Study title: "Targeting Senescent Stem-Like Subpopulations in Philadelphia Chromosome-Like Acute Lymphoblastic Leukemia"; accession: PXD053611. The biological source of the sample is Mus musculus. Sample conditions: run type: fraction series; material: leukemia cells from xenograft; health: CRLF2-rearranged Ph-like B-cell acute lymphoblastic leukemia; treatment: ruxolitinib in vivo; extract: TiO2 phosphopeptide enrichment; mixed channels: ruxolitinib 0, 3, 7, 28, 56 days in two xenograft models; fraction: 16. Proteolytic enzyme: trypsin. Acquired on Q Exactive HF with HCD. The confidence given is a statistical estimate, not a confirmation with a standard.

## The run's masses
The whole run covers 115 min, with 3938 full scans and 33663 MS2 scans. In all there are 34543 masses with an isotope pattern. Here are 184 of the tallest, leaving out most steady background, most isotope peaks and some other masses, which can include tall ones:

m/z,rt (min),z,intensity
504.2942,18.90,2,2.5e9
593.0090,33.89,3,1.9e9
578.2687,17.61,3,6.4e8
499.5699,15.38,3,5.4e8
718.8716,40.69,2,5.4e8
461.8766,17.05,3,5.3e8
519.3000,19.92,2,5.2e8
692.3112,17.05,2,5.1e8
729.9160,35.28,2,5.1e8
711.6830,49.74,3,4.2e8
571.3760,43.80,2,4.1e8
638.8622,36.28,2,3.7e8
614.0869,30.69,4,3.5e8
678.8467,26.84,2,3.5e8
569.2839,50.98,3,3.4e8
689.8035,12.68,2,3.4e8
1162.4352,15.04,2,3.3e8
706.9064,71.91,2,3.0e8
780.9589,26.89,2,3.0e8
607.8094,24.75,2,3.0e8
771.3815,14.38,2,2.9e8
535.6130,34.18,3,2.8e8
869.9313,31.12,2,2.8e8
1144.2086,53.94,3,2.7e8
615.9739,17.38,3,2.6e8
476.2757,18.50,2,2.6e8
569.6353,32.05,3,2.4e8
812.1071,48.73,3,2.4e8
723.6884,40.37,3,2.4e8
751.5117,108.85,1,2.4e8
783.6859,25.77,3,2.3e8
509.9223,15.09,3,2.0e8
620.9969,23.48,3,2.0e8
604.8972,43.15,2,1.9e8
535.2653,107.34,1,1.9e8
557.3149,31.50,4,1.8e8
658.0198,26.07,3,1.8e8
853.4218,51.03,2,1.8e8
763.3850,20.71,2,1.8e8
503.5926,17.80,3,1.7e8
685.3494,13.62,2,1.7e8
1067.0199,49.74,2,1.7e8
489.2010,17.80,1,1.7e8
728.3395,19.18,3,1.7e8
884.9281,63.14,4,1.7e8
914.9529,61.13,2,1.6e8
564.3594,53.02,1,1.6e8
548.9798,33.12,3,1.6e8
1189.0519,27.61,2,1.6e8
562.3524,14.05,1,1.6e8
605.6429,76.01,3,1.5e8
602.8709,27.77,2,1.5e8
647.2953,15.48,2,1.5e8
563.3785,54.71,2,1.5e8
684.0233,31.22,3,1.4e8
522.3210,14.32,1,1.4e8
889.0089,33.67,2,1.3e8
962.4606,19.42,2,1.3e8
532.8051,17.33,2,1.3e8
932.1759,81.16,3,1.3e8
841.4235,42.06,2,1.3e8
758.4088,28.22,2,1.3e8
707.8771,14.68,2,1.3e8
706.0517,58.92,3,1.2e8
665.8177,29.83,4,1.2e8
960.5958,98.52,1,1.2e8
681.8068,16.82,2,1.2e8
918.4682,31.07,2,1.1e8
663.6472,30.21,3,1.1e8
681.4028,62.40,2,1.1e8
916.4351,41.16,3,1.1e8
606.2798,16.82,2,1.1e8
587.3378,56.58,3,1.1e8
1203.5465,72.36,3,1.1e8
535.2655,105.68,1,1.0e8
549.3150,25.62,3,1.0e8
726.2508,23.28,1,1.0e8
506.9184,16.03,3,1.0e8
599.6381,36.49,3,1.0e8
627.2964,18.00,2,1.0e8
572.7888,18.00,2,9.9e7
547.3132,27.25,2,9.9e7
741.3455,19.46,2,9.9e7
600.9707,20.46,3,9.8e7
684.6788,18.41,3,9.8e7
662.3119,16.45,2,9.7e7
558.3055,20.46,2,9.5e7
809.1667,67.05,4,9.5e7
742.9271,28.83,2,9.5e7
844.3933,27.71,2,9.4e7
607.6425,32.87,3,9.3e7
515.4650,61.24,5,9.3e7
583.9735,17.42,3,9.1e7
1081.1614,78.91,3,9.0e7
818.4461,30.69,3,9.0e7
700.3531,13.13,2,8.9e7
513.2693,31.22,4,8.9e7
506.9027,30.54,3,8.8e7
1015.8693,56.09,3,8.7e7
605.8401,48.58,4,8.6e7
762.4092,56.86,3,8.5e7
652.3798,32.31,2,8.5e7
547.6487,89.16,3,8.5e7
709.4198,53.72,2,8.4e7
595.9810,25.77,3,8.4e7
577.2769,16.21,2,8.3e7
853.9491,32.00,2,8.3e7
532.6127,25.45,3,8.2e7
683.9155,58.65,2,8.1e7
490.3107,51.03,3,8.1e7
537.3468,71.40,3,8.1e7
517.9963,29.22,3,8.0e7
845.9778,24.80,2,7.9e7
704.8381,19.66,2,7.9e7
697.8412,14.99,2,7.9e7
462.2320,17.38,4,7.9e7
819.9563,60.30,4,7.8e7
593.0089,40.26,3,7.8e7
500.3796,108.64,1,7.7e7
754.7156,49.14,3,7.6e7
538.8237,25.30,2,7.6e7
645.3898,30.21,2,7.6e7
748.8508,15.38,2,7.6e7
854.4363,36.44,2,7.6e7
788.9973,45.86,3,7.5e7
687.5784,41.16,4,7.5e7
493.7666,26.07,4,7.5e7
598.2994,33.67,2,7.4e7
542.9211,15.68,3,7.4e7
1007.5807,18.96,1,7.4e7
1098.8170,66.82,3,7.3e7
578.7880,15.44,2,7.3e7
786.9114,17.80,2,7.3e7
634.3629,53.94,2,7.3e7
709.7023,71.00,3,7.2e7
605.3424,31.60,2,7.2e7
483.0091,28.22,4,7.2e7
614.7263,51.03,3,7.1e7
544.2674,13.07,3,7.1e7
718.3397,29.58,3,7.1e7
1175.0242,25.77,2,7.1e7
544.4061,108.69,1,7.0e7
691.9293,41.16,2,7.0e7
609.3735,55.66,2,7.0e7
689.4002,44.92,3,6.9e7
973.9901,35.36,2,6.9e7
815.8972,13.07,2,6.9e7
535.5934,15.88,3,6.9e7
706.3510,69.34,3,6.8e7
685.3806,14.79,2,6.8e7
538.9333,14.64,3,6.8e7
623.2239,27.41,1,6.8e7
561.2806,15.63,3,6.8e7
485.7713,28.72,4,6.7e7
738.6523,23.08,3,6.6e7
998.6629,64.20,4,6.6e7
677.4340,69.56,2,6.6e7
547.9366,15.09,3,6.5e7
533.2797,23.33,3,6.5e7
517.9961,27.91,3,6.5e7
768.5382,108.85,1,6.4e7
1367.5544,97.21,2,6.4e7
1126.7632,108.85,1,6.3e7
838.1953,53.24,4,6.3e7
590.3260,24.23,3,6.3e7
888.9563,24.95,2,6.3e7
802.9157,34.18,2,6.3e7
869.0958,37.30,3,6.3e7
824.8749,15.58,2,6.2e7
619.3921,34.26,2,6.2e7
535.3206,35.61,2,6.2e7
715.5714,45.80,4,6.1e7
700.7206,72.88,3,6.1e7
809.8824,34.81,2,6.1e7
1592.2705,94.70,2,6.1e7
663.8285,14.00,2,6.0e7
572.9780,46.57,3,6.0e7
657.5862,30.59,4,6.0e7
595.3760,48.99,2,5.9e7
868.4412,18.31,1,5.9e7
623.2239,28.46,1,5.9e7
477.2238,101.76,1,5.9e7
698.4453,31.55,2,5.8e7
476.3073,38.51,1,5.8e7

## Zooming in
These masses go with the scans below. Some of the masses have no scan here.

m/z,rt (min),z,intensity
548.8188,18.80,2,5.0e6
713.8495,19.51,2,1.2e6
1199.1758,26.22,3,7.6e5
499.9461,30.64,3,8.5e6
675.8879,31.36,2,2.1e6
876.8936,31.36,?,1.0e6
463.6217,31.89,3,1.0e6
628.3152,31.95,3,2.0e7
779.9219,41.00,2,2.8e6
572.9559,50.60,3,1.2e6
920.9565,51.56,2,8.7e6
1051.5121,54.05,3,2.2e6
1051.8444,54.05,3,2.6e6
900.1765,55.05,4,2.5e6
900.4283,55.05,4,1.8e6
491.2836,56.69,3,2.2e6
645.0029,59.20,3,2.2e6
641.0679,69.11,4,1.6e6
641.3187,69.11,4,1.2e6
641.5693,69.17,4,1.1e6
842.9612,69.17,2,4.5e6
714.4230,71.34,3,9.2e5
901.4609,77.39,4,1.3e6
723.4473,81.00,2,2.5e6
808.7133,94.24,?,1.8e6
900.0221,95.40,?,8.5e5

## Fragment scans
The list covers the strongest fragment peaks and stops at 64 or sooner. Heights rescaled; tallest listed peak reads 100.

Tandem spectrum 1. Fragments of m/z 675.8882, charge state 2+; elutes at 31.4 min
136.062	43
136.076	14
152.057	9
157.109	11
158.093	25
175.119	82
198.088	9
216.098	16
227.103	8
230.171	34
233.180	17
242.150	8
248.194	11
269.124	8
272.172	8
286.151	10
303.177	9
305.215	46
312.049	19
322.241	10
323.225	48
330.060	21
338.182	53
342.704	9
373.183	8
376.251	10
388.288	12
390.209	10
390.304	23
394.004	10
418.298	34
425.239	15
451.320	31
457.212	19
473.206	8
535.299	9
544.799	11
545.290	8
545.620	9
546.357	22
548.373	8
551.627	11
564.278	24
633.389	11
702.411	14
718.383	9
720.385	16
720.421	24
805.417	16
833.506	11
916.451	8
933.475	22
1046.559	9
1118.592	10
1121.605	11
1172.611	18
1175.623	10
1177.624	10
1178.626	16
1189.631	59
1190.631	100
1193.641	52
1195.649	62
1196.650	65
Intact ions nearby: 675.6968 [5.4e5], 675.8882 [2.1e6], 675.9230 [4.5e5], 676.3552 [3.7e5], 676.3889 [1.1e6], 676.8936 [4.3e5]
Ranking:
  [+304.2071]-LQSSLQSQR (confidence 0.99)
Labelled peaks: 175.119 = y1+, 303.177 = y2+, 390.209 = y3+, 718.383 = y6+, 805.417 = y7+, 933.475 = y8+, 418.298 = b1+, 546.357 = b2+, 633.389 = b3+, 720.421 = b4+, 833.506 = b5+, 157.109 = y1-H2O+, 158.093 = y1-NH3+, 286.151 = y2-NH3+, 373.183 = y3-NH3+, 916.451 = y8-NH3+, 702.411 = b4-H2O+, 390.304 = a1+, 305.215 = tag ion

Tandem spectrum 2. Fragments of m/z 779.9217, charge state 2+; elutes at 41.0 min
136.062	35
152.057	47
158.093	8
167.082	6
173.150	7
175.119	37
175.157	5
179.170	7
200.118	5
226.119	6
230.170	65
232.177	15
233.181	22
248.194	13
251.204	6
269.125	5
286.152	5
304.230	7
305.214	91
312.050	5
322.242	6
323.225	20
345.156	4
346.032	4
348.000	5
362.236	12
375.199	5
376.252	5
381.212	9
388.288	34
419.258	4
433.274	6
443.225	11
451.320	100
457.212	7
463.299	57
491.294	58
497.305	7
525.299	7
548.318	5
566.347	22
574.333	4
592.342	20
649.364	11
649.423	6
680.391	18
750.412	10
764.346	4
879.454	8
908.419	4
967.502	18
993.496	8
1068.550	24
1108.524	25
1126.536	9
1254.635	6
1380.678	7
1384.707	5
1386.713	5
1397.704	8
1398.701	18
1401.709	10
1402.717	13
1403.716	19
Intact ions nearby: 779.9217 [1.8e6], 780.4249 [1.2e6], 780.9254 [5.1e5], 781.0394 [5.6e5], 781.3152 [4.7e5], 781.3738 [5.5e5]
Ranking:
  [+304.2071]-WTGETNDK[+304.2071] (confidence 0.98)
Labelled peaks: 451.320 = y1+, 566.347 = y2+, 680.391 = y3+, 967.502 = y6+, 1068.550 = y7+, 491.294 = b1+, 592.342 = b2+, 649.364 = b3+, 879.454 = b5+, 993.496 = b6+, 1108.524 = b7+, 574.333 = b2-H2O+, 463.299 = a1+, 305.214 = tag ion

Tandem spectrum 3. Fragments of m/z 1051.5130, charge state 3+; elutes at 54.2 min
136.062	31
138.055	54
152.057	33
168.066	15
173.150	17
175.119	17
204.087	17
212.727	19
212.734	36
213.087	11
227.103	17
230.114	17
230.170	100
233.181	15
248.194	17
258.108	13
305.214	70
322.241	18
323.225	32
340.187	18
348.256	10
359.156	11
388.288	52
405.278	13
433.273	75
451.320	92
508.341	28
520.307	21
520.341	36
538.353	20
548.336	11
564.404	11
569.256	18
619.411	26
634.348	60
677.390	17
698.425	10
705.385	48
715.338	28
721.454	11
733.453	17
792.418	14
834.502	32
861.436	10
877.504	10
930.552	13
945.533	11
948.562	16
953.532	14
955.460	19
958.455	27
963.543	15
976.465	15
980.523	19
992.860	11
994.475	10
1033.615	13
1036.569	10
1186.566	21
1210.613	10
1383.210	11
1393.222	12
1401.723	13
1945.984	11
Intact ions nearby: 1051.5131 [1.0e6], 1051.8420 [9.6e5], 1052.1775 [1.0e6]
Ranking:
  [+304.2071]-QSNASS[+79.9663]DVEVEEK[+304.2071]ETNVS[+79.9663]K[+304.2071] (confidence 0.98)
Labelled peaks: 451.320 = y1+, 433.273 = b1+, 520.307 = b2+, 634.348 = b3+, 705.385 = b4+, 792.418 = b5+, 520.341 = y2-H3PO4+, 619.411 = y3-H3PO4+, 733.453 = y4-H3PO4+, 834.502 = y5-H3PO4+, 963.543 = y6-H3PO4+, 698.425 = y7-H3PO4++, 861.436 = b6-H3PO4+, 976.465 = b7-H3PO4+, 405.278 = a1+, 677.390 = a4+, 305.214 = tag ion

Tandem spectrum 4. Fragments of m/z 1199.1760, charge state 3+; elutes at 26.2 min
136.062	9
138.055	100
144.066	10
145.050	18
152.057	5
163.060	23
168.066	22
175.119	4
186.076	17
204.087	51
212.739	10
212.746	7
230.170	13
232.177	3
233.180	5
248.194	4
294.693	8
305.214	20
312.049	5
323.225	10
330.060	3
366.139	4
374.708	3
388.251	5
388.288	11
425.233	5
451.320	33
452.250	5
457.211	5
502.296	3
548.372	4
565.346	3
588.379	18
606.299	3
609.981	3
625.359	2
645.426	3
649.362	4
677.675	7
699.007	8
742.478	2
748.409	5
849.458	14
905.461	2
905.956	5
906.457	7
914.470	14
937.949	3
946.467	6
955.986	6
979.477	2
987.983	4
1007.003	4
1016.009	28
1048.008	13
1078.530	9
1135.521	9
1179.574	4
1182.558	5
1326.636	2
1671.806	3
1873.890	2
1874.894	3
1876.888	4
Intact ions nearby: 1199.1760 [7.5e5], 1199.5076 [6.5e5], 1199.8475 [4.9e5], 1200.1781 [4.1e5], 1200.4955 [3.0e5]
Ranking: no confident match

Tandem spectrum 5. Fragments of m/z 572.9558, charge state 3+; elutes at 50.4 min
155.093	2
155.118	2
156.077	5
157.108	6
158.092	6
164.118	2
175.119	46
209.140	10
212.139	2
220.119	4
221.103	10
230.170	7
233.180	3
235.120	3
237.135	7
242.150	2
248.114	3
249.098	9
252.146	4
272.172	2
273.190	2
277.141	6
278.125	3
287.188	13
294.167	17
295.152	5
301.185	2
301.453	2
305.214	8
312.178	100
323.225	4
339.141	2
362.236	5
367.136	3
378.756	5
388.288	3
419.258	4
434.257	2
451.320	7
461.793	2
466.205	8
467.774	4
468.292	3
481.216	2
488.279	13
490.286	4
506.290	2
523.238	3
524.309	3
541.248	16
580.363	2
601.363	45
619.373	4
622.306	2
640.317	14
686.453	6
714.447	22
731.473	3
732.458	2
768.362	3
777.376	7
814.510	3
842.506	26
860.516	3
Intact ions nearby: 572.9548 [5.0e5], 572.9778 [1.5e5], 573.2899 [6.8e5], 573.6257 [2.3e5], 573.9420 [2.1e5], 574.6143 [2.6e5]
Ranking:
  [+304.2071]-GGS[+79.9663]LLQHVGGDHR (confidence 0.99)
Labelled peaks: 175.119 = y1+, 312.178 = y2+, 541.248 = y5+, 640.317 = y6+, 777.376 = y7+, 362.236 = b1+, 419.258 = b2+, 157.108 = y1-H2O+, 158.092 = y1-NH3+, 294.167 = y2-H2O+, 295.152 = y2-NH3+, 523.238 = y5-H2O+, 622.306 = y6-H2O+, 488.279 = b3-H3PO4+, 601.363 = b4-H3PO4+, 714.447 = b5-H3PO4+, 842.506 = b6-H3PO4+, 490.286 = b7-H3PO4++, 209.140 = int(HV-CO), 237.135 = int(HV), 242.150 = int(LQ), 367.136 = int(GGDH), 305.214 = tag ion

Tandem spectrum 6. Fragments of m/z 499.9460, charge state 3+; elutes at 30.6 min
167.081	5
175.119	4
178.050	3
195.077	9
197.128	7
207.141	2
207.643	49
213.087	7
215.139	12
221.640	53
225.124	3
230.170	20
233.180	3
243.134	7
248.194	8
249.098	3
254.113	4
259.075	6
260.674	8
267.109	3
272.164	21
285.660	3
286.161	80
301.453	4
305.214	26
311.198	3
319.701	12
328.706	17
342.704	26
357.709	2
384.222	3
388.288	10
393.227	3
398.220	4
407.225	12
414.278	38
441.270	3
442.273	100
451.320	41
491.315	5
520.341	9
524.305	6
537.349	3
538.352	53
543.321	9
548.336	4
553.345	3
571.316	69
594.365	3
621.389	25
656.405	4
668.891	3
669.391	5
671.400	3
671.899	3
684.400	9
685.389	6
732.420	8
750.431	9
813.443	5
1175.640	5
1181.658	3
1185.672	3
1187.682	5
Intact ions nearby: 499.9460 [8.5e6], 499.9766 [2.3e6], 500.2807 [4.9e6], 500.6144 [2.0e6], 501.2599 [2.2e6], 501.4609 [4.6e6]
Ranking:
  [+304.2071]-HELEM[+15.9949]SK[+304.2071] (confidence 0.99)
Labelled peaks: 451.320 = y1+, 538.352 = y2+, 685.389 = y3+, 442.273 = b1+, 221.640 = b1++, 571.316 = b2+, 286.161 = b2++, 684.400 = b3+, 342.704 = b3++, 813.443 = b4+, 407.225 = b4++, 520.341 = y2-H2O+, 260.674 = y2-H2O++, 621.389 = y3-CH4SO+, 750.431 = y4-CH4SO+, 398.220 = b4-H2O++, 414.278 = a1+, 543.321 = a2+, 656.405 = a3+, 215.139 = int(EL-CO), 225.124 = int(EL-H2O), 243.134 = int(EL), 305.214 = tag ion

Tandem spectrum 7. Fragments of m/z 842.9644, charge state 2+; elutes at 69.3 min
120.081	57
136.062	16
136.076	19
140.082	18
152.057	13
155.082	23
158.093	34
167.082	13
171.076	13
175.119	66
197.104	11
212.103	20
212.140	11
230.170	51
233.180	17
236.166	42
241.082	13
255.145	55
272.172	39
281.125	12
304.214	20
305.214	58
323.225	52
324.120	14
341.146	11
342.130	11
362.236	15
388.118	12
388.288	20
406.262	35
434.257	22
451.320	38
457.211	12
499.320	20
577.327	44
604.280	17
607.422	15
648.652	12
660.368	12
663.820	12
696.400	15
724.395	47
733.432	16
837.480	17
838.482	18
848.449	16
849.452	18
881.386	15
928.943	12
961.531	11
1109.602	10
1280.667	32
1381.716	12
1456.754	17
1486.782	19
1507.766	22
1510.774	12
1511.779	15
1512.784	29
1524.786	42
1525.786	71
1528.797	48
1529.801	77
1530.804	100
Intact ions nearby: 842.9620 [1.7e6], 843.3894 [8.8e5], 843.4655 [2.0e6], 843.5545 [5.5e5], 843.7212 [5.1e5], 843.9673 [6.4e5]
Ranking:
  [+304.2071]-TGNFISTSTSLPR (confidence 0.99)
Labelled peaks: 175.119 = y1+, 272.172 = y2+, 660.368 = y6+, 848.449 = y8+, 961.531 = y9+, 406.262 = b1+, 577.327 = b3+, 724.395 = b4+, 837.480 = b5+, 158.093 = y1-NH3+, 255.145 = y2-NH3+, 696.400 = a4+, 120.081 = F immonium, 305.214 = tag ion, 838.482 = b5+ M+1

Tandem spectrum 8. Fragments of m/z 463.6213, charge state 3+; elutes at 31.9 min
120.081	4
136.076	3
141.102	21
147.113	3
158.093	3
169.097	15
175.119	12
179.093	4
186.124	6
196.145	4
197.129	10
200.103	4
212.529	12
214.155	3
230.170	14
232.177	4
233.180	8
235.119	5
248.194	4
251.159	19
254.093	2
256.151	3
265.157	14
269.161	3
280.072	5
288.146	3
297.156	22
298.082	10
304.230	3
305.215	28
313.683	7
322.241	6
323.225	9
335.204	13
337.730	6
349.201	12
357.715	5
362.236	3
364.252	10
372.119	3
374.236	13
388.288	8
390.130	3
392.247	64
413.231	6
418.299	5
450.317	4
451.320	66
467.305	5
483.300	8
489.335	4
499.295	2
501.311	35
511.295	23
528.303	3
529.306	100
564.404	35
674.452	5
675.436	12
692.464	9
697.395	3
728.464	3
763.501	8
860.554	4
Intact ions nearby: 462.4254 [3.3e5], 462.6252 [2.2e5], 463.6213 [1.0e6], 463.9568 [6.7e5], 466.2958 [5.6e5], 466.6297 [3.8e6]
Ranking:
  [+304.2071]-SHPAQLK[+304.2071] (confidence 0.99)
Labelled peaks: 451.320 = y1+, 564.404 = y2+, 692.464 = y3+, 763.501 = y4+, 860.554 = y5+, 392.247 = b1+, 529.306 = b2+, 265.157 = b2++, 313.683 = b3++, 697.395 = b4+, 349.201 = b4++, 413.231 = b5++, 674.452 = y3-H2O+, 675.436 = y3-NH3+, 511.295 = b2-H2O+, 256.151 = b2-H2O++, 364.252 = a1+, 501.311 = a2+, 141.102 = int(PA-CO), 169.097 = int(PA), 200.103 = int(AQ), 235.119 = int(HP), 297.156 = int(PAQ), 305.215 = tag ion

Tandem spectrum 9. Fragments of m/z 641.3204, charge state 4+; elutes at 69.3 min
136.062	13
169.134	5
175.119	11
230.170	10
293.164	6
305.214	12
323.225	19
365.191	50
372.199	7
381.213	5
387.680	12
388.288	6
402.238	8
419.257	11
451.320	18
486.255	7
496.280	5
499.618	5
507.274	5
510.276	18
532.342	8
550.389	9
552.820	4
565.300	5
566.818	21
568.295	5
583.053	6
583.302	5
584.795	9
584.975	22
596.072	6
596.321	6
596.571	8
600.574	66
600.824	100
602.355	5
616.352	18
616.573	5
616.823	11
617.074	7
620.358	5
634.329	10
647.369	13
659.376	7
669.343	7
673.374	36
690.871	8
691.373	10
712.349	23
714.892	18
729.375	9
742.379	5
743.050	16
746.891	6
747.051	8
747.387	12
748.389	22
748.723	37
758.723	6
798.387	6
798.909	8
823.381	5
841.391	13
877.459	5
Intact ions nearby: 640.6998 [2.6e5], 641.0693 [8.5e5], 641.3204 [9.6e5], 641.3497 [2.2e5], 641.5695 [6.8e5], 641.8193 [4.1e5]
Ranking:
  [+304.2071]-NIDRSEIVNM[+15.9949]LEGSGRQS[+79.9663]R as its M+1 isotope (confidence 0.65)
  [+304.2071]-NIDRSEIVNM[+15.9949]LEGS[+79.9663]GRQSR as its M+1 isotope (confidence 0.30)
The fragments leave the site open.
Labelled peaks (top candidate): 175.119 = y1+, 419.257 = b1+, 532.342 = b2+, 647.369 = b3+, 402.238 = b4++, 510.276 = b6++, 566.818 = b7++, 616.352 = b8++, 673.374 = b9++, 746.891 = b10++, 372.199 = y3-H3PO4+, 293.164 = y5-H3PO4++, 729.375 = y7-H3PO4+, 365.191 = y7-H3PO4++, 486.255 = y9-H3PO4++, 616.573 = precursor-H3PO4++++, 305.214 = tag ion, 616.823 = precursor-H3PO4++++ M+1, 617.074 = precursor-H3PO4++++ M+2, 747.387 = b10++ M+1

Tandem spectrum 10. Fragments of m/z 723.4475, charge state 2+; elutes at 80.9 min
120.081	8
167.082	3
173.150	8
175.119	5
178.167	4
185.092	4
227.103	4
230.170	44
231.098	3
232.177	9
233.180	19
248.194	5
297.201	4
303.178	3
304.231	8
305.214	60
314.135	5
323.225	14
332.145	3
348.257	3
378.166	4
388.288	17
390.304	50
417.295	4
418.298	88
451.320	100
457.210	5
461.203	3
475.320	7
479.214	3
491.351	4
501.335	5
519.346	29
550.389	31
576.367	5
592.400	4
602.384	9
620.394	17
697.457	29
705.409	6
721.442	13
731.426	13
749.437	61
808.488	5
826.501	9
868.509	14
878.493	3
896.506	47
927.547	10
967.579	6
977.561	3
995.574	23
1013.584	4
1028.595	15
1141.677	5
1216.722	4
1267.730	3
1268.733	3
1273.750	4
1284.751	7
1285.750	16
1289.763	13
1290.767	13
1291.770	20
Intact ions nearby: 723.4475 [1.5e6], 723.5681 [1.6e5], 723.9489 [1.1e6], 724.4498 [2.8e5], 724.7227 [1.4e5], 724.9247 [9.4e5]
Ranking:
  [+304.2071]-LTTEFVK[+304.2071] (confidence 0.99)
Labelled peaks: 451.320 = y1+, 550.389 = y2+, 697.457 = y3+, 826.501 = y4+, 927.547 = y5+, 1028.595 = y6+, 418.298 = b1+, 519.346 = b2+, 620.394 = b3+, 749.437 = b4+, 896.506 = b5+, 995.574 = b6+, 808.488 = y4-H2O+, 501.335 = b2-H2O+, 602.384 = b3-H2O+, 731.426 = b4-H2O+, 878.493 = b5-H2O+, 977.561 = b6-H2O+, 390.304 = a1+, 491.351 = a2+, 592.400 = a3+, 721.442 = a4+, 868.509 = a5+, 967.579 = a6+, 231.098 = int(TE), 314.135 = int(TTE-H2O), 332.145 = int(TTE), 378.166 = int(TEF), 479.214 = int(TTEF), 120.081 = F immonium, 305.214 = tag ion

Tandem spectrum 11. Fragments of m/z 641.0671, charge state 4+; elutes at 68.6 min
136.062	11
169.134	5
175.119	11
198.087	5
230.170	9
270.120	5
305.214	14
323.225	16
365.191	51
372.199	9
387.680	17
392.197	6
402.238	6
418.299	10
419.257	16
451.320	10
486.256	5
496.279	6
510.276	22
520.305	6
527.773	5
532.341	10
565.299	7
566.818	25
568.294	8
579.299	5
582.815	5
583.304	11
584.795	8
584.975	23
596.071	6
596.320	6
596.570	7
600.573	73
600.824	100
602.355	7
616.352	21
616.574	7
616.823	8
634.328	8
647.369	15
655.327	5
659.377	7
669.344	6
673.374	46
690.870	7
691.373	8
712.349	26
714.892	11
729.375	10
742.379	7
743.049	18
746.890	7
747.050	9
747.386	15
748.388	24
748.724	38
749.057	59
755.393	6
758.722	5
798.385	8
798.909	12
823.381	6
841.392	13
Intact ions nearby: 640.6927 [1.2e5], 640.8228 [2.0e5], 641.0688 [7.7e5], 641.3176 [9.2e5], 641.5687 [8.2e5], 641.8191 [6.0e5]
Ranking:
  [+304.2071]-NIDRSEIVNM[+15.9949]LEGSGRQS[+79.9663]R (confidence 0.50)
  [+304.2071]-NIDRSEIVNM[+15.9949]LEGS[+79.9663]GRQSR (confidence 0.45)
The fragments leave the site open.
Labelled peaks (top candidate): 175.119 = y1+, 419.257 = b1+, 532.341 = b2+, 647.369 = b3+, 402.238 = b4++, 510.276 = b6++, 566.818 = b7++, 616.352 = b8++, 673.374 = b9++, 746.890 = b10++, 372.199 = y3-H3PO4+, 729.375 = y7-H3PO4+, 365.191 = y7-H3PO4++, 486.256 = y9-H3PO4++, 616.574 = precursor-H3PO4++++, 305.214 = tag ion, 616.823 = precursor-H3PO4++++ M+1

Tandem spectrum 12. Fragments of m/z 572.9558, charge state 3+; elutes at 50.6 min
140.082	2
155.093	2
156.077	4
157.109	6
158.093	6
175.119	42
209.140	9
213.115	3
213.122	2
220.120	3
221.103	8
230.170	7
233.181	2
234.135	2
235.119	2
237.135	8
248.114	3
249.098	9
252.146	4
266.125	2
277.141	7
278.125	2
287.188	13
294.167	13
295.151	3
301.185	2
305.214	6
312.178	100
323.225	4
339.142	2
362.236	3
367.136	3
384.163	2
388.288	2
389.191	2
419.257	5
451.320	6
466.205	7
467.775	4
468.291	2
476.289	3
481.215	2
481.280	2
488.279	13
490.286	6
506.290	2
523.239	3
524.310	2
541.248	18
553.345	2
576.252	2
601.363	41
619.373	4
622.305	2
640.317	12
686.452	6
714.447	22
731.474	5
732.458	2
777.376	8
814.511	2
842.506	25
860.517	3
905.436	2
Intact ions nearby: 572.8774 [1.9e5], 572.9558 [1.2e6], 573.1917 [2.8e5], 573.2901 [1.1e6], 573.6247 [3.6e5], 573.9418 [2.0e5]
Same precursor as scan 5 and at about the same time. Recurring here: scan 5's b1+, b2+, y1+, y2+, y5+, y6+ and y7+.
Ranking:
  [+304.2071]-GGS[+79.9663]LLQHVGGDHR (confidence 0.99)
Labelled peaks: 175.119 = y1+, 312.178 = y2+, 541.248 = y5+, 640.317 = y6+, 777.376 = y7+, 389.191 = y7++, 905.436 = y8+, 362.236 = b1+, 419.257 = b2+, 157.109 = y1-H2O+, 158.093 = y1-NH3+, 294.167 = y2-H2O+, 295.151 = y2-NH3+, 523.239 = y5-H2O+, 622.305 = y6-H2O+, 488.279 = b3-H3PO4+, 601.363 = b4-H3PO4+, 714.447 = b5-H3PO4+, 842.506 = b6-H3PO4+, 490.286 = b7-H3PO4++, 209.140 = int(HV-CO), 237.135 = int(HV), 266.125 = int(QH), 367.136 = int(GGDH), 305.214 = tag ion

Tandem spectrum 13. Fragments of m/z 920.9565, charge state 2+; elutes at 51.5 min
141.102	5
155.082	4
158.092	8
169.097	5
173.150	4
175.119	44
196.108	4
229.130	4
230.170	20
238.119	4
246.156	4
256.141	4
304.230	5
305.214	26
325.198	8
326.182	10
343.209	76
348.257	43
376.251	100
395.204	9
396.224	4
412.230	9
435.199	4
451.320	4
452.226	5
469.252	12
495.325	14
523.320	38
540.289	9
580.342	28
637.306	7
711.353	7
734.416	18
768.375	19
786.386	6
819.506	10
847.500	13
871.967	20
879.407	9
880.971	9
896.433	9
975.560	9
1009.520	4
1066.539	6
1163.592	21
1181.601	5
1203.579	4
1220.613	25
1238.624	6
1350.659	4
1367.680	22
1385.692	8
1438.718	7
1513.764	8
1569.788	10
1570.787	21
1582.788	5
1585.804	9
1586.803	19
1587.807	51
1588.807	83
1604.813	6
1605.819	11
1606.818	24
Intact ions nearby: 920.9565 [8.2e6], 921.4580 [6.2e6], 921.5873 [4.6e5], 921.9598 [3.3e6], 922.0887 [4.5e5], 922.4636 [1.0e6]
Ranking:
  [+304.2071]-AFGPGLQGGNAGS[+79.9663]PAR (confidence 0.99)
Labelled peaks: 175.119 = y1+, 246.156 = y2+, 343.209 = y3+, 376.251 = b1+, 523.320 = b2+, 580.342 = b3+, 734.416 = b5+, 847.500 = b6+, 975.560 = b7+, 158.092 = y1-NH3+, 229.130 = y2-NH3+, 325.198 = y3-H2O+, 326.182 = y3-NH3+, 412.230 = y4-H3PO4+, 469.252 = y5-H3PO4+, 540.289 = y6-H3PO4+, 711.353 = y8-H3PO4+, 768.375 = y9-H3PO4+, 896.433 = y10-H3PO4+, 1009.520 = y11-H3PO4+, 1066.539 = y12-H3PO4+, 1163.592 = y13-H3PO4+, 1220.613 = y14-H3PO4+, 1367.680 = y15-H3PO4+, 348.257 = a1+, 495.325 = a2+, 819.506 = a6+, 871.967 = precursor-H3PO4++, 141.102 = int(PA-CO), 155.082 = int(GP), 169.097 = int(PA), 396.224 = int(PGLQ), 305.214 = tag ion

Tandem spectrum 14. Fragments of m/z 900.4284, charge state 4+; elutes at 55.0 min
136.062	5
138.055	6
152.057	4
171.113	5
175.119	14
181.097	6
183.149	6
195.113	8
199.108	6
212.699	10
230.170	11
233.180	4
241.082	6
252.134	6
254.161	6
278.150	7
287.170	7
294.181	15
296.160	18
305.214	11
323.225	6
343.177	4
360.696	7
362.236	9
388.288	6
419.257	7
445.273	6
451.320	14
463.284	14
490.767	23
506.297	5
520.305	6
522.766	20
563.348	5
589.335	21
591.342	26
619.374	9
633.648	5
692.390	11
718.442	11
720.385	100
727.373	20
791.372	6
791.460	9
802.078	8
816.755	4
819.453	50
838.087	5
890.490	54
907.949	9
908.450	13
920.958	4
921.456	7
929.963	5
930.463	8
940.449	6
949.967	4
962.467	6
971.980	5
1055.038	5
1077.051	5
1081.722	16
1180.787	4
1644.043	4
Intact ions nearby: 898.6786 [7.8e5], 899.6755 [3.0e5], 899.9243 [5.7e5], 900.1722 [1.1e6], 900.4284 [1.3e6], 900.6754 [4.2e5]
Ranking:
  [+304.2071]-GTQEVAPPT[+79.9663]PLT[+79.9663]PTSHTANTSPRPVSGM[+15.9949]ER as its M+2 isotope (confidence 0.15)
  [+304.2071]-GTQEVAPPT[+79.9663]PLTPTSHTANTS[+79.9663]PRPVSGM[+15.9949]ER as its M+2 isotope (confidence 0.15)
  [+304.2071]-GTQEVAPPTPLT[+79.9663]PTSHTANTS[+79.9663]PRPVSGM[+15.9949]ER as its M+2 isotope (confidence 0.10)
  [+304.2071]-GTQEVAPPT[+79.9663]PLTPTS[+79.9663]HTANTSPRPVSGM[+15.9949]ER as its M+2 isotope (confidence 0.05)
The fragments leave the site open.
Labelled peaks (top candidate): 175.119 = y1+, 791.372 = y7+, 522.766 = y9++, 362.236 = b1+, 463.284 = b2+, 591.342 = b3+, 720.385 = b4+, 819.453 = b5+, 890.490 = b6+, 727.373 = y7-CH4SO+, 490.767 = y9-CH4SO++, 445.273 = b2-H2O+, 563.348 = a3+, 692.390 = a4+, 791.460 = a5+, 171.113 = int(VA), 181.097 = int(PT-H2O), 195.113 = int(PP), 199.108 = int(PT), 254.161 = int(PR), 305.214 = tag ion

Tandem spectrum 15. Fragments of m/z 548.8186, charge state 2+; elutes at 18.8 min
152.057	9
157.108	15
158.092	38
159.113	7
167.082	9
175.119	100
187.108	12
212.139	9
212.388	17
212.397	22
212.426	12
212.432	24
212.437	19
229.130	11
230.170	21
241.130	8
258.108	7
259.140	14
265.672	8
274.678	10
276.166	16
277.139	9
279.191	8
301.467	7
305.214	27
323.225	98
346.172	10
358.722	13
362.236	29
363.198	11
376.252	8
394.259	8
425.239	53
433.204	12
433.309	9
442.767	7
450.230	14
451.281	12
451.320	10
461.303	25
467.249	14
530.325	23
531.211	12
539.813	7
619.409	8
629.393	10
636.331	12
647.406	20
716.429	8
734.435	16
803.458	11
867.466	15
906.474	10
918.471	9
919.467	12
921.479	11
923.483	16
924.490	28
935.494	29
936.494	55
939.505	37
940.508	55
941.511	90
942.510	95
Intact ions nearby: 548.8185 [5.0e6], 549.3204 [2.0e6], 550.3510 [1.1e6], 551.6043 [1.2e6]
Ranking:
  [+304.2071]-GVSVSSTR (confidence 0.99)
Labelled peaks: 175.119 = y1+, 276.166 = y2+, 363.198 = y3+, 450.230 = y4+, 636.331 = y6+, 362.236 = b1+, 461.303 = b2+, 647.406 = b4+, 734.435 = b5+, 157.108 = y1-H2O+, 158.092 = y1-NH3+, 259.140 = y2-NH3+, 346.172 = y3-NH3+, 433.204 = y4-NH3+, 530.325 = b3-H2O+, 629.393 = b4-H2O+, 716.429 = b5-H2O+, 803.458 = b6-H2O+, 433.309 = a2+, 619.409 = a4+, 539.813 = precursor-H2O++, 305.214 = tag ion

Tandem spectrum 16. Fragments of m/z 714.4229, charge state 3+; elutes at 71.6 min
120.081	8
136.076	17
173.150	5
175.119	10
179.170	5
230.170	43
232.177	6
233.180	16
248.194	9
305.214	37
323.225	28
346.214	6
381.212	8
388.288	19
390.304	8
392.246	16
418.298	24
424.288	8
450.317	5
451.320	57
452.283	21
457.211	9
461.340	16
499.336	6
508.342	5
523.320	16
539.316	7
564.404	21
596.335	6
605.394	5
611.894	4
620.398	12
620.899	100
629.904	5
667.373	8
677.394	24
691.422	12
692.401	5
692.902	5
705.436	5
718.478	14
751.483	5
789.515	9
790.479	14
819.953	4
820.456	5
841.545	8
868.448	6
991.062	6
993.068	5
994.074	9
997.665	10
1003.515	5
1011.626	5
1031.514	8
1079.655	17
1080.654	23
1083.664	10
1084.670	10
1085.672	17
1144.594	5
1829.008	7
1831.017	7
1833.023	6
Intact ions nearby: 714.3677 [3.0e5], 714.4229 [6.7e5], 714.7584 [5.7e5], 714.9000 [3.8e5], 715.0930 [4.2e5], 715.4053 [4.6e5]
Ranking:
  [+304.2071]-SFGASGGYIGGK[+304.2071]K[+304.2071] (confidence 0.99)
Labelled peaks: 451.320 = y1+, 997.665 = y4+, 499.336 = y4++, 392.246 = b1+, 539.316 = b2+, 596.335 = b3+, 667.373 = b4+, 868.448 = b7+, 1031.514 = b8+, 1144.594 = b9+, 1003.515 = a8+, 120.081 = F immonium, 136.076 = Y immonium, 305.214 = tag ion

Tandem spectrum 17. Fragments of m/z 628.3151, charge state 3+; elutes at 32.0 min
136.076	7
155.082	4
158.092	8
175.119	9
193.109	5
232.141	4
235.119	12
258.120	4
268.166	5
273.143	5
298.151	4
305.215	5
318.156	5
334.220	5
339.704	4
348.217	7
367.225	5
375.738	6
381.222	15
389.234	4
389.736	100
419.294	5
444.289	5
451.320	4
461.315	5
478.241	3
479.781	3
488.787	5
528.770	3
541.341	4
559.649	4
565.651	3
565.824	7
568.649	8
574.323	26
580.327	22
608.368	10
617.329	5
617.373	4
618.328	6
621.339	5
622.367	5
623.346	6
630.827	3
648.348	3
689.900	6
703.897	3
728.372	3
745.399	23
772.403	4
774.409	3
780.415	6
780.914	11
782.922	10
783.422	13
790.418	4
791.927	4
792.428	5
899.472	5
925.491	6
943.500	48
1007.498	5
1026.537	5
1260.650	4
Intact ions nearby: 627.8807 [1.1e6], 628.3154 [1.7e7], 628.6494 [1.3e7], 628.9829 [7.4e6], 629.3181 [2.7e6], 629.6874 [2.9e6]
Ranking: no reliable match

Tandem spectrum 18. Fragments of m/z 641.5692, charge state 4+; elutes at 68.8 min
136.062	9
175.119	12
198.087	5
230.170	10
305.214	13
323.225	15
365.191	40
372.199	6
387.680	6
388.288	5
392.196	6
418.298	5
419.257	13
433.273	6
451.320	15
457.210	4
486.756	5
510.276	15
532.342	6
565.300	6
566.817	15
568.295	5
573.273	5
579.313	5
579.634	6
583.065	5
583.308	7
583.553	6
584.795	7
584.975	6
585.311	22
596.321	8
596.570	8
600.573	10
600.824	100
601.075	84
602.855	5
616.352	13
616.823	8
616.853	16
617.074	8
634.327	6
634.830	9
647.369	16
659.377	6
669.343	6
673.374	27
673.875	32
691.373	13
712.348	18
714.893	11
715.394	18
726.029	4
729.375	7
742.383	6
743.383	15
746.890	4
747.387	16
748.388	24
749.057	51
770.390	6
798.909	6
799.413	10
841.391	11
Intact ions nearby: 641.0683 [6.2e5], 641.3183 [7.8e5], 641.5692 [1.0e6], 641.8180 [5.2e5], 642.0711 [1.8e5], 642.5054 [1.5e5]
Ranking:
  [+304.2071]-NIDRSEIVNM[+15.9949]LEGSGRQS[+79.9663]R as its M+2 isotope (confidence 0.55)
  [+304.2071]-NIDRSEIVNM[+15.9949]LEGS[+79.9663]GRQSR as its M+2 isotope (confidence 0.40)
The fragments leave the site open.
Labelled peaks (top candidate): 175.119 = y1+, 419.257 = b1+, 532.342 = b2+, 647.369 = b3+, 510.276 = b6++, 566.817 = b7++, 616.352 = b8++, 673.374 = b9++, 746.890 = b10++, 372.199 = y3-H3PO4+, 729.375 = y7-H3PO4+, 365.191 = y7-H3PO4++, 305.214 = tag ion, 616.853 = b8++ M+1, 673.875 = b9++ M+1, 747.387 = b10++ M+1

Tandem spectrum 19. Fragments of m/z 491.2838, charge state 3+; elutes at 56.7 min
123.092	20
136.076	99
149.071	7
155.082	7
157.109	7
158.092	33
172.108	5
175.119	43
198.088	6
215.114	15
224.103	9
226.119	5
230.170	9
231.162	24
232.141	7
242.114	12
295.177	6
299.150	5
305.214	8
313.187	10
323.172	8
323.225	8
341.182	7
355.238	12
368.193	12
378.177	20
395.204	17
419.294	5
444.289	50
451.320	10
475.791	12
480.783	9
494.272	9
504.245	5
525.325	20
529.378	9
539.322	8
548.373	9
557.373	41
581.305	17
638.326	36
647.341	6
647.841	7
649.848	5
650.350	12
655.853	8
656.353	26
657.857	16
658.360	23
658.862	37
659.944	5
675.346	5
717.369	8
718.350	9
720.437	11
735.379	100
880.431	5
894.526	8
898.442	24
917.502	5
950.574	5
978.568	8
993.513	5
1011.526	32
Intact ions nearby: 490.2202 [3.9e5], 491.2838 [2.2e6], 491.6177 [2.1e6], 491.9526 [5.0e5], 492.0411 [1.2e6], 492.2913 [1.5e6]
Ranking:
  [+304.2071]-RLYPGSVYGR (confidence 0.99)
Labelled peaks: 175.119 = y1+, 232.141 = y2+, 395.204 = y3+, 494.272 = y4+, 581.305 = y5+, 638.326 = y6+, 735.379 = y7+, 368.193 = y7++, 898.442 = y8+, 1011.526 = y9+, 231.162 = b1++, 978.568 = b6+, 539.322 = b7++, 157.109 = y1-H2O+, 158.092 = y1-NH3+, 215.114 = y2-NH3+, 378.177 = y3-NH3+, 717.369 = y7-H2O+, 718.350 = y7-NH3+, 880.431 = y8-H2O+, 993.513 = y9-H2O+, 557.373 = b2-NH3+, 720.437 = b3-NH3+, 480.783 = b6-H2O++, 950.574 = a6+, 155.082 = int(PG), 224.103 = int(PGS-H2O), 242.114 = int(PGS), 341.182 = int(PGSV), 504.245 = int(PGSVY), 136.076 = Y immonium, 305.214 = tag ion

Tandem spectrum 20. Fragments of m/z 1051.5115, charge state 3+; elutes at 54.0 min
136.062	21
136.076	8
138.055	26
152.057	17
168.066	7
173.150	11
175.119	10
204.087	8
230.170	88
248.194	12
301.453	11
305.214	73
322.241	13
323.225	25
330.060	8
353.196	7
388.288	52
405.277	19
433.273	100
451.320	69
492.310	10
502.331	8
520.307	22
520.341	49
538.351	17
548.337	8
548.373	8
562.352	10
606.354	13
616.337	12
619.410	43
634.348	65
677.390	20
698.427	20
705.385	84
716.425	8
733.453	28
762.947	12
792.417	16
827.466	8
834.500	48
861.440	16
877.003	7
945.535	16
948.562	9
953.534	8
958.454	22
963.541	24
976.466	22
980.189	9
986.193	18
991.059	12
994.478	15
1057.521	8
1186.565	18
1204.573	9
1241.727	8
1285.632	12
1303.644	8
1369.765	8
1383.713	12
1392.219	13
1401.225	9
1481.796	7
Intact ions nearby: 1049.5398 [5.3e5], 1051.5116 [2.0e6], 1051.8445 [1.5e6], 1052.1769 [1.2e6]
The same precursor as scan 3 and at about the same time. Recurring here: that scan's b1+, b2+, b3+, b4+, b5+ and y1+.
Ranking:
  [+304.2071]-QSNASS[+79.9663]DVEVEEK[+304.2071]ETNVS[+79.9663]K[+304.2071] (confidence 0.98)
Labelled peaks: 451.320 = y1+, 433.273 = b1+, 520.307 = b2+, 634.348 = b3+, 705.385 = b4+, 792.417 = b5+, 520.341 = y2-H3PO4+, 619.410 = y3-H3PO4+, 733.453 = y4-H3PO4+, 834.500 = y5-H3PO4+, 963.541 = y6-H3PO4+, 698.427 = y7-H3PO4++, 762.947 = y8-H3PO4++, 827.466 = y9-H3PO4++, 877.003 = y10-H3PO4++, 991.059 = y12-H3PO4++, 616.337 = b3-H2O+, 861.440 = b6-H3PO4+, 976.466 = b7-H3PO4+, 1204.573 = b9-H3PO4+, 1303.644 = b10-H3PO4+, 405.277 = a1+, 492.310 = a2+, 606.354 = a3+, 677.390 = a4+, 562.352 = int(EK[+304.2071]), 305.214 = tag ion

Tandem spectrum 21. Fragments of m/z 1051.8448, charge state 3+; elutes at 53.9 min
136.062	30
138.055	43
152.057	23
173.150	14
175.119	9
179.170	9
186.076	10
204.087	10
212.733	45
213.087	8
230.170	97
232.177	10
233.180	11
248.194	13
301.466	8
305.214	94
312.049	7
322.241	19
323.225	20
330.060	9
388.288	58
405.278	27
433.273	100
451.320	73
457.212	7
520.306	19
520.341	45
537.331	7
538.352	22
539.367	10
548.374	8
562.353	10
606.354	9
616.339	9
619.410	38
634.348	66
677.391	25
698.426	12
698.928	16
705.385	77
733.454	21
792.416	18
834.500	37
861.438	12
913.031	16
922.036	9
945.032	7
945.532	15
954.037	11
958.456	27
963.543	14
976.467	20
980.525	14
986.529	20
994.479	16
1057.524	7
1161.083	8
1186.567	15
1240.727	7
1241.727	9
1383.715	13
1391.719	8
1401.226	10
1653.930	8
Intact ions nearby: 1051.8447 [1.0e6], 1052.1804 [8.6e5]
Ranking:
  [+304.2071]-QSNASS[+79.9663]DVEVEEK[+304.2071]ETNVS[+79.9663]K[+304.2071] as its M+1 isotope (confidence 0.98)
Labelled peaks: 451.320 = y1+, 433.273 = b1+, 520.306 = b2+, 634.348 = b3+, 705.385 = b4+, 792.416 = b5+, 520.341 = y2-H3PO4+, 619.410 = y3-H3PO4+, 733.454 = y4-H3PO4+, 834.500 = y5-H3PO4+, 963.543 = y6-H3PO4+, 698.426 = y7-H3PO4++, 1653.930 = y9-H3PO4+, 616.339 = b3-H2O+, 861.438 = b6-H3PO4+, 976.467 = b7-H3PO4+, 405.278 = a1+, 606.354 = a3+, 677.391 = a4+, 562.353 = int(EK[+304.2071]), 305.214 = tag ion, 698.928 = y7-H3PO4++ M+1

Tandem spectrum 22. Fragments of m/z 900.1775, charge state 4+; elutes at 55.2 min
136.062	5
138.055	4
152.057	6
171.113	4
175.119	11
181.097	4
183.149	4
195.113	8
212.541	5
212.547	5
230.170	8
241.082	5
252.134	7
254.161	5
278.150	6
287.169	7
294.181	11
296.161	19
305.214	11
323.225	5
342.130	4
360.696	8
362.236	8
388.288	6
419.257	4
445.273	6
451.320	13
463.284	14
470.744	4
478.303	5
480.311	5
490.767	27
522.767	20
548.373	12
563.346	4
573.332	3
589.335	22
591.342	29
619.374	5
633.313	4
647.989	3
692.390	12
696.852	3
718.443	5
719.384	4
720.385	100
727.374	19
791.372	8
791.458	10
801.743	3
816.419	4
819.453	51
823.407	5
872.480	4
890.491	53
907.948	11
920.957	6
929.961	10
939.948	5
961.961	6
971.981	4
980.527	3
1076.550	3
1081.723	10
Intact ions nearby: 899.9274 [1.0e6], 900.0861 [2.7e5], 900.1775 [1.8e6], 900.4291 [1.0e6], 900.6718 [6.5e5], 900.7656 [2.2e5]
Ranking:
  [+304.2071]-GTQEVAPPT[+79.9663]PLTPTSHTANTS[+79.9663]PRPVSGM[+15.9949]ER as its M+1 isotope (confidence 0.30)
  [+304.2071]-GTQEVAPPTPLT[+79.9663]PTSHTANTS[+79.9663]PRPVSGM[+15.9949]ER as its M+1 isotope (confidence 0.20)
  [+304.2071]-GTQEVAPPT[+79.9663]PLTPTS[+79.9663]HTANTSPRPVSGM[+15.9949]ER as its M+1 isotope (confidence 0.10)
  [+304.2071]-GTQEVAPPTPLT[+79.9663]PTS[+79.9663]HTANTSPRPVSGM[+15.9949]ER as its M+1 isotope (confidence 0.05)
The fragments leave the site open.
Labelled peaks (top candidate): 175.119 = y1+, 791.372 = y7+, 522.767 = y9++, 362.236 = b1+, 463.284 = b2+, 591.342 = b3+, 720.385 = b4+, 819.453 = b5+, 890.491 = b6+, 727.374 = y7-CH4SO+, 980.527 = y9-CH4SO+, 490.767 = y9-CH4SO++, 961.961 = y18-H3PO4++, 445.273 = b2-H2O+, 573.332 = b3-H2O+, 872.480 = b6-H2O+, 563.346 = a3+, 692.390 = a4+, 791.458 = a5+, 171.113 = int(VA), 195.113 = int(PP), 254.161 = int(PR), 305.214 = tag ion

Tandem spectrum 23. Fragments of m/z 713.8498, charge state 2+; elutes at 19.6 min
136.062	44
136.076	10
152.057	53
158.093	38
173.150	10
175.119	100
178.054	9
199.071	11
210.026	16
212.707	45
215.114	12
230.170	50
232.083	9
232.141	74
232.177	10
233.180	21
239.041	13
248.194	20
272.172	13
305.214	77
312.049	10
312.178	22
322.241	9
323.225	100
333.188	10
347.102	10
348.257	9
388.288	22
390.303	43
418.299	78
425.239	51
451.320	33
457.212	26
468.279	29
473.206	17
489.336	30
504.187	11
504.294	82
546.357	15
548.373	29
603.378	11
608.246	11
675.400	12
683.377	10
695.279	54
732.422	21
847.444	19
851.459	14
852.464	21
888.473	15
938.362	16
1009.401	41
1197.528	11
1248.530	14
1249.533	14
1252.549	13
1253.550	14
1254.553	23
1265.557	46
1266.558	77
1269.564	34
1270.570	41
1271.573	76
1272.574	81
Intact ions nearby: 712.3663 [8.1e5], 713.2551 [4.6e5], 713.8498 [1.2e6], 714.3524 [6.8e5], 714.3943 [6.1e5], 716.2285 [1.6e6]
Ranking:
  [+304.2071]-LAGGESSC[+57.0215]EGR (confidence 0.99)
Labelled peaks: 175.119 = y1+, 232.141 = y2+, 608.246 = y5+, 695.279 = y6+, 938.362 = y9+, 1009.401 = y10+, 418.299 = b1+, 489.336 = b2+, 546.357 = b3+, 603.378 = b4+, 732.422 = b5+, 158.093 = y1-NH3+, 215.114 = y2-NH3+, 504.187 = y4-NH3+, 888.473 = b7-H2O+, 390.303 = a1+, 347.102 = int(C[+57.0215]EG), 305.214 = tag ion

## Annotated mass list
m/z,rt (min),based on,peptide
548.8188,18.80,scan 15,[+304.2071]-GVSVSSTR
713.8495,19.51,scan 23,[+304.2071]-LAGGESSC[+57.0215]EGR
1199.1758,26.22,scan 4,unknown
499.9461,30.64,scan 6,[+304.2071]-HELEM[+15.9949]SK[+304.2071]
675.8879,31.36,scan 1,[+304.2071]-LQSSLQSQR
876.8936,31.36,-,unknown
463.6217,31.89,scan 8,[+304.2071]-SHPAQLK[+304.2071]
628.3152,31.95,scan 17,unknown
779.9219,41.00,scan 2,[+304.2071]-WTGETNDK[+304.2071]
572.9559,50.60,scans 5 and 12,[+304.2071]-GGS[+79.9663]LLQHVGGDHR
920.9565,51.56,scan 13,[+304.2071]-AFGPGLQGGNAGS[+79.9663]PAR
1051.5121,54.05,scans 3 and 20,[+304.2071]-QSNASS[+79.9663]DVEVEEK[+304.2071]ETNVS[+79.9663]K[+304.2071]
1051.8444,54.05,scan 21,[+304.2071]-QSNASS[+79.9663]DVEVEEK[+304.2071]ETNVS[+79.9663]K[+304.2071] as its M+1 isotope
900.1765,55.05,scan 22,[+304.2071]-GTQEVAPPT[+79.9663]PLTPTSHTANTS[+79.9663]PRPVSGM[+15.9949]ER as its M+1 isotope (only a guess)
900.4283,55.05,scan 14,[+304.2071]-GTQEVAPPT[+79.9663]PLT[+79.9663]PTSHTANTSPRPVSGM[+15.9949]ER as its M+2 isotope (only a guess)
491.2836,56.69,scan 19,[+304.2071]-RLYPGSVYGR
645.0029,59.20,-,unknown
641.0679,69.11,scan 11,[+304.2071]-NIDRSEIVNM[+15.9949]LEGSGRQS[+79.9663]R (site uncertain)
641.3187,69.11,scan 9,[+304.2071]-NIDRSEIVNM[+15.9949]LEGSGRQS[+79.9663]R as its M+1 isotope (site uncertain)
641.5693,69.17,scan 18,[+304.2071]-NIDRSEIVNM[+15.9949]LEGSGRQS[+79.9663]R as its M+2 isotope (site uncertain)
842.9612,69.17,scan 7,[+304.2071]-TGNFISTSTSLPR
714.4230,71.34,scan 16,[+304.2071]-SFGASGGYIGGK[+304.2071]K[+304.2071]
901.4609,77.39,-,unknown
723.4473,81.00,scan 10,[+304.2071]-LTTEFVK[+304.2071]
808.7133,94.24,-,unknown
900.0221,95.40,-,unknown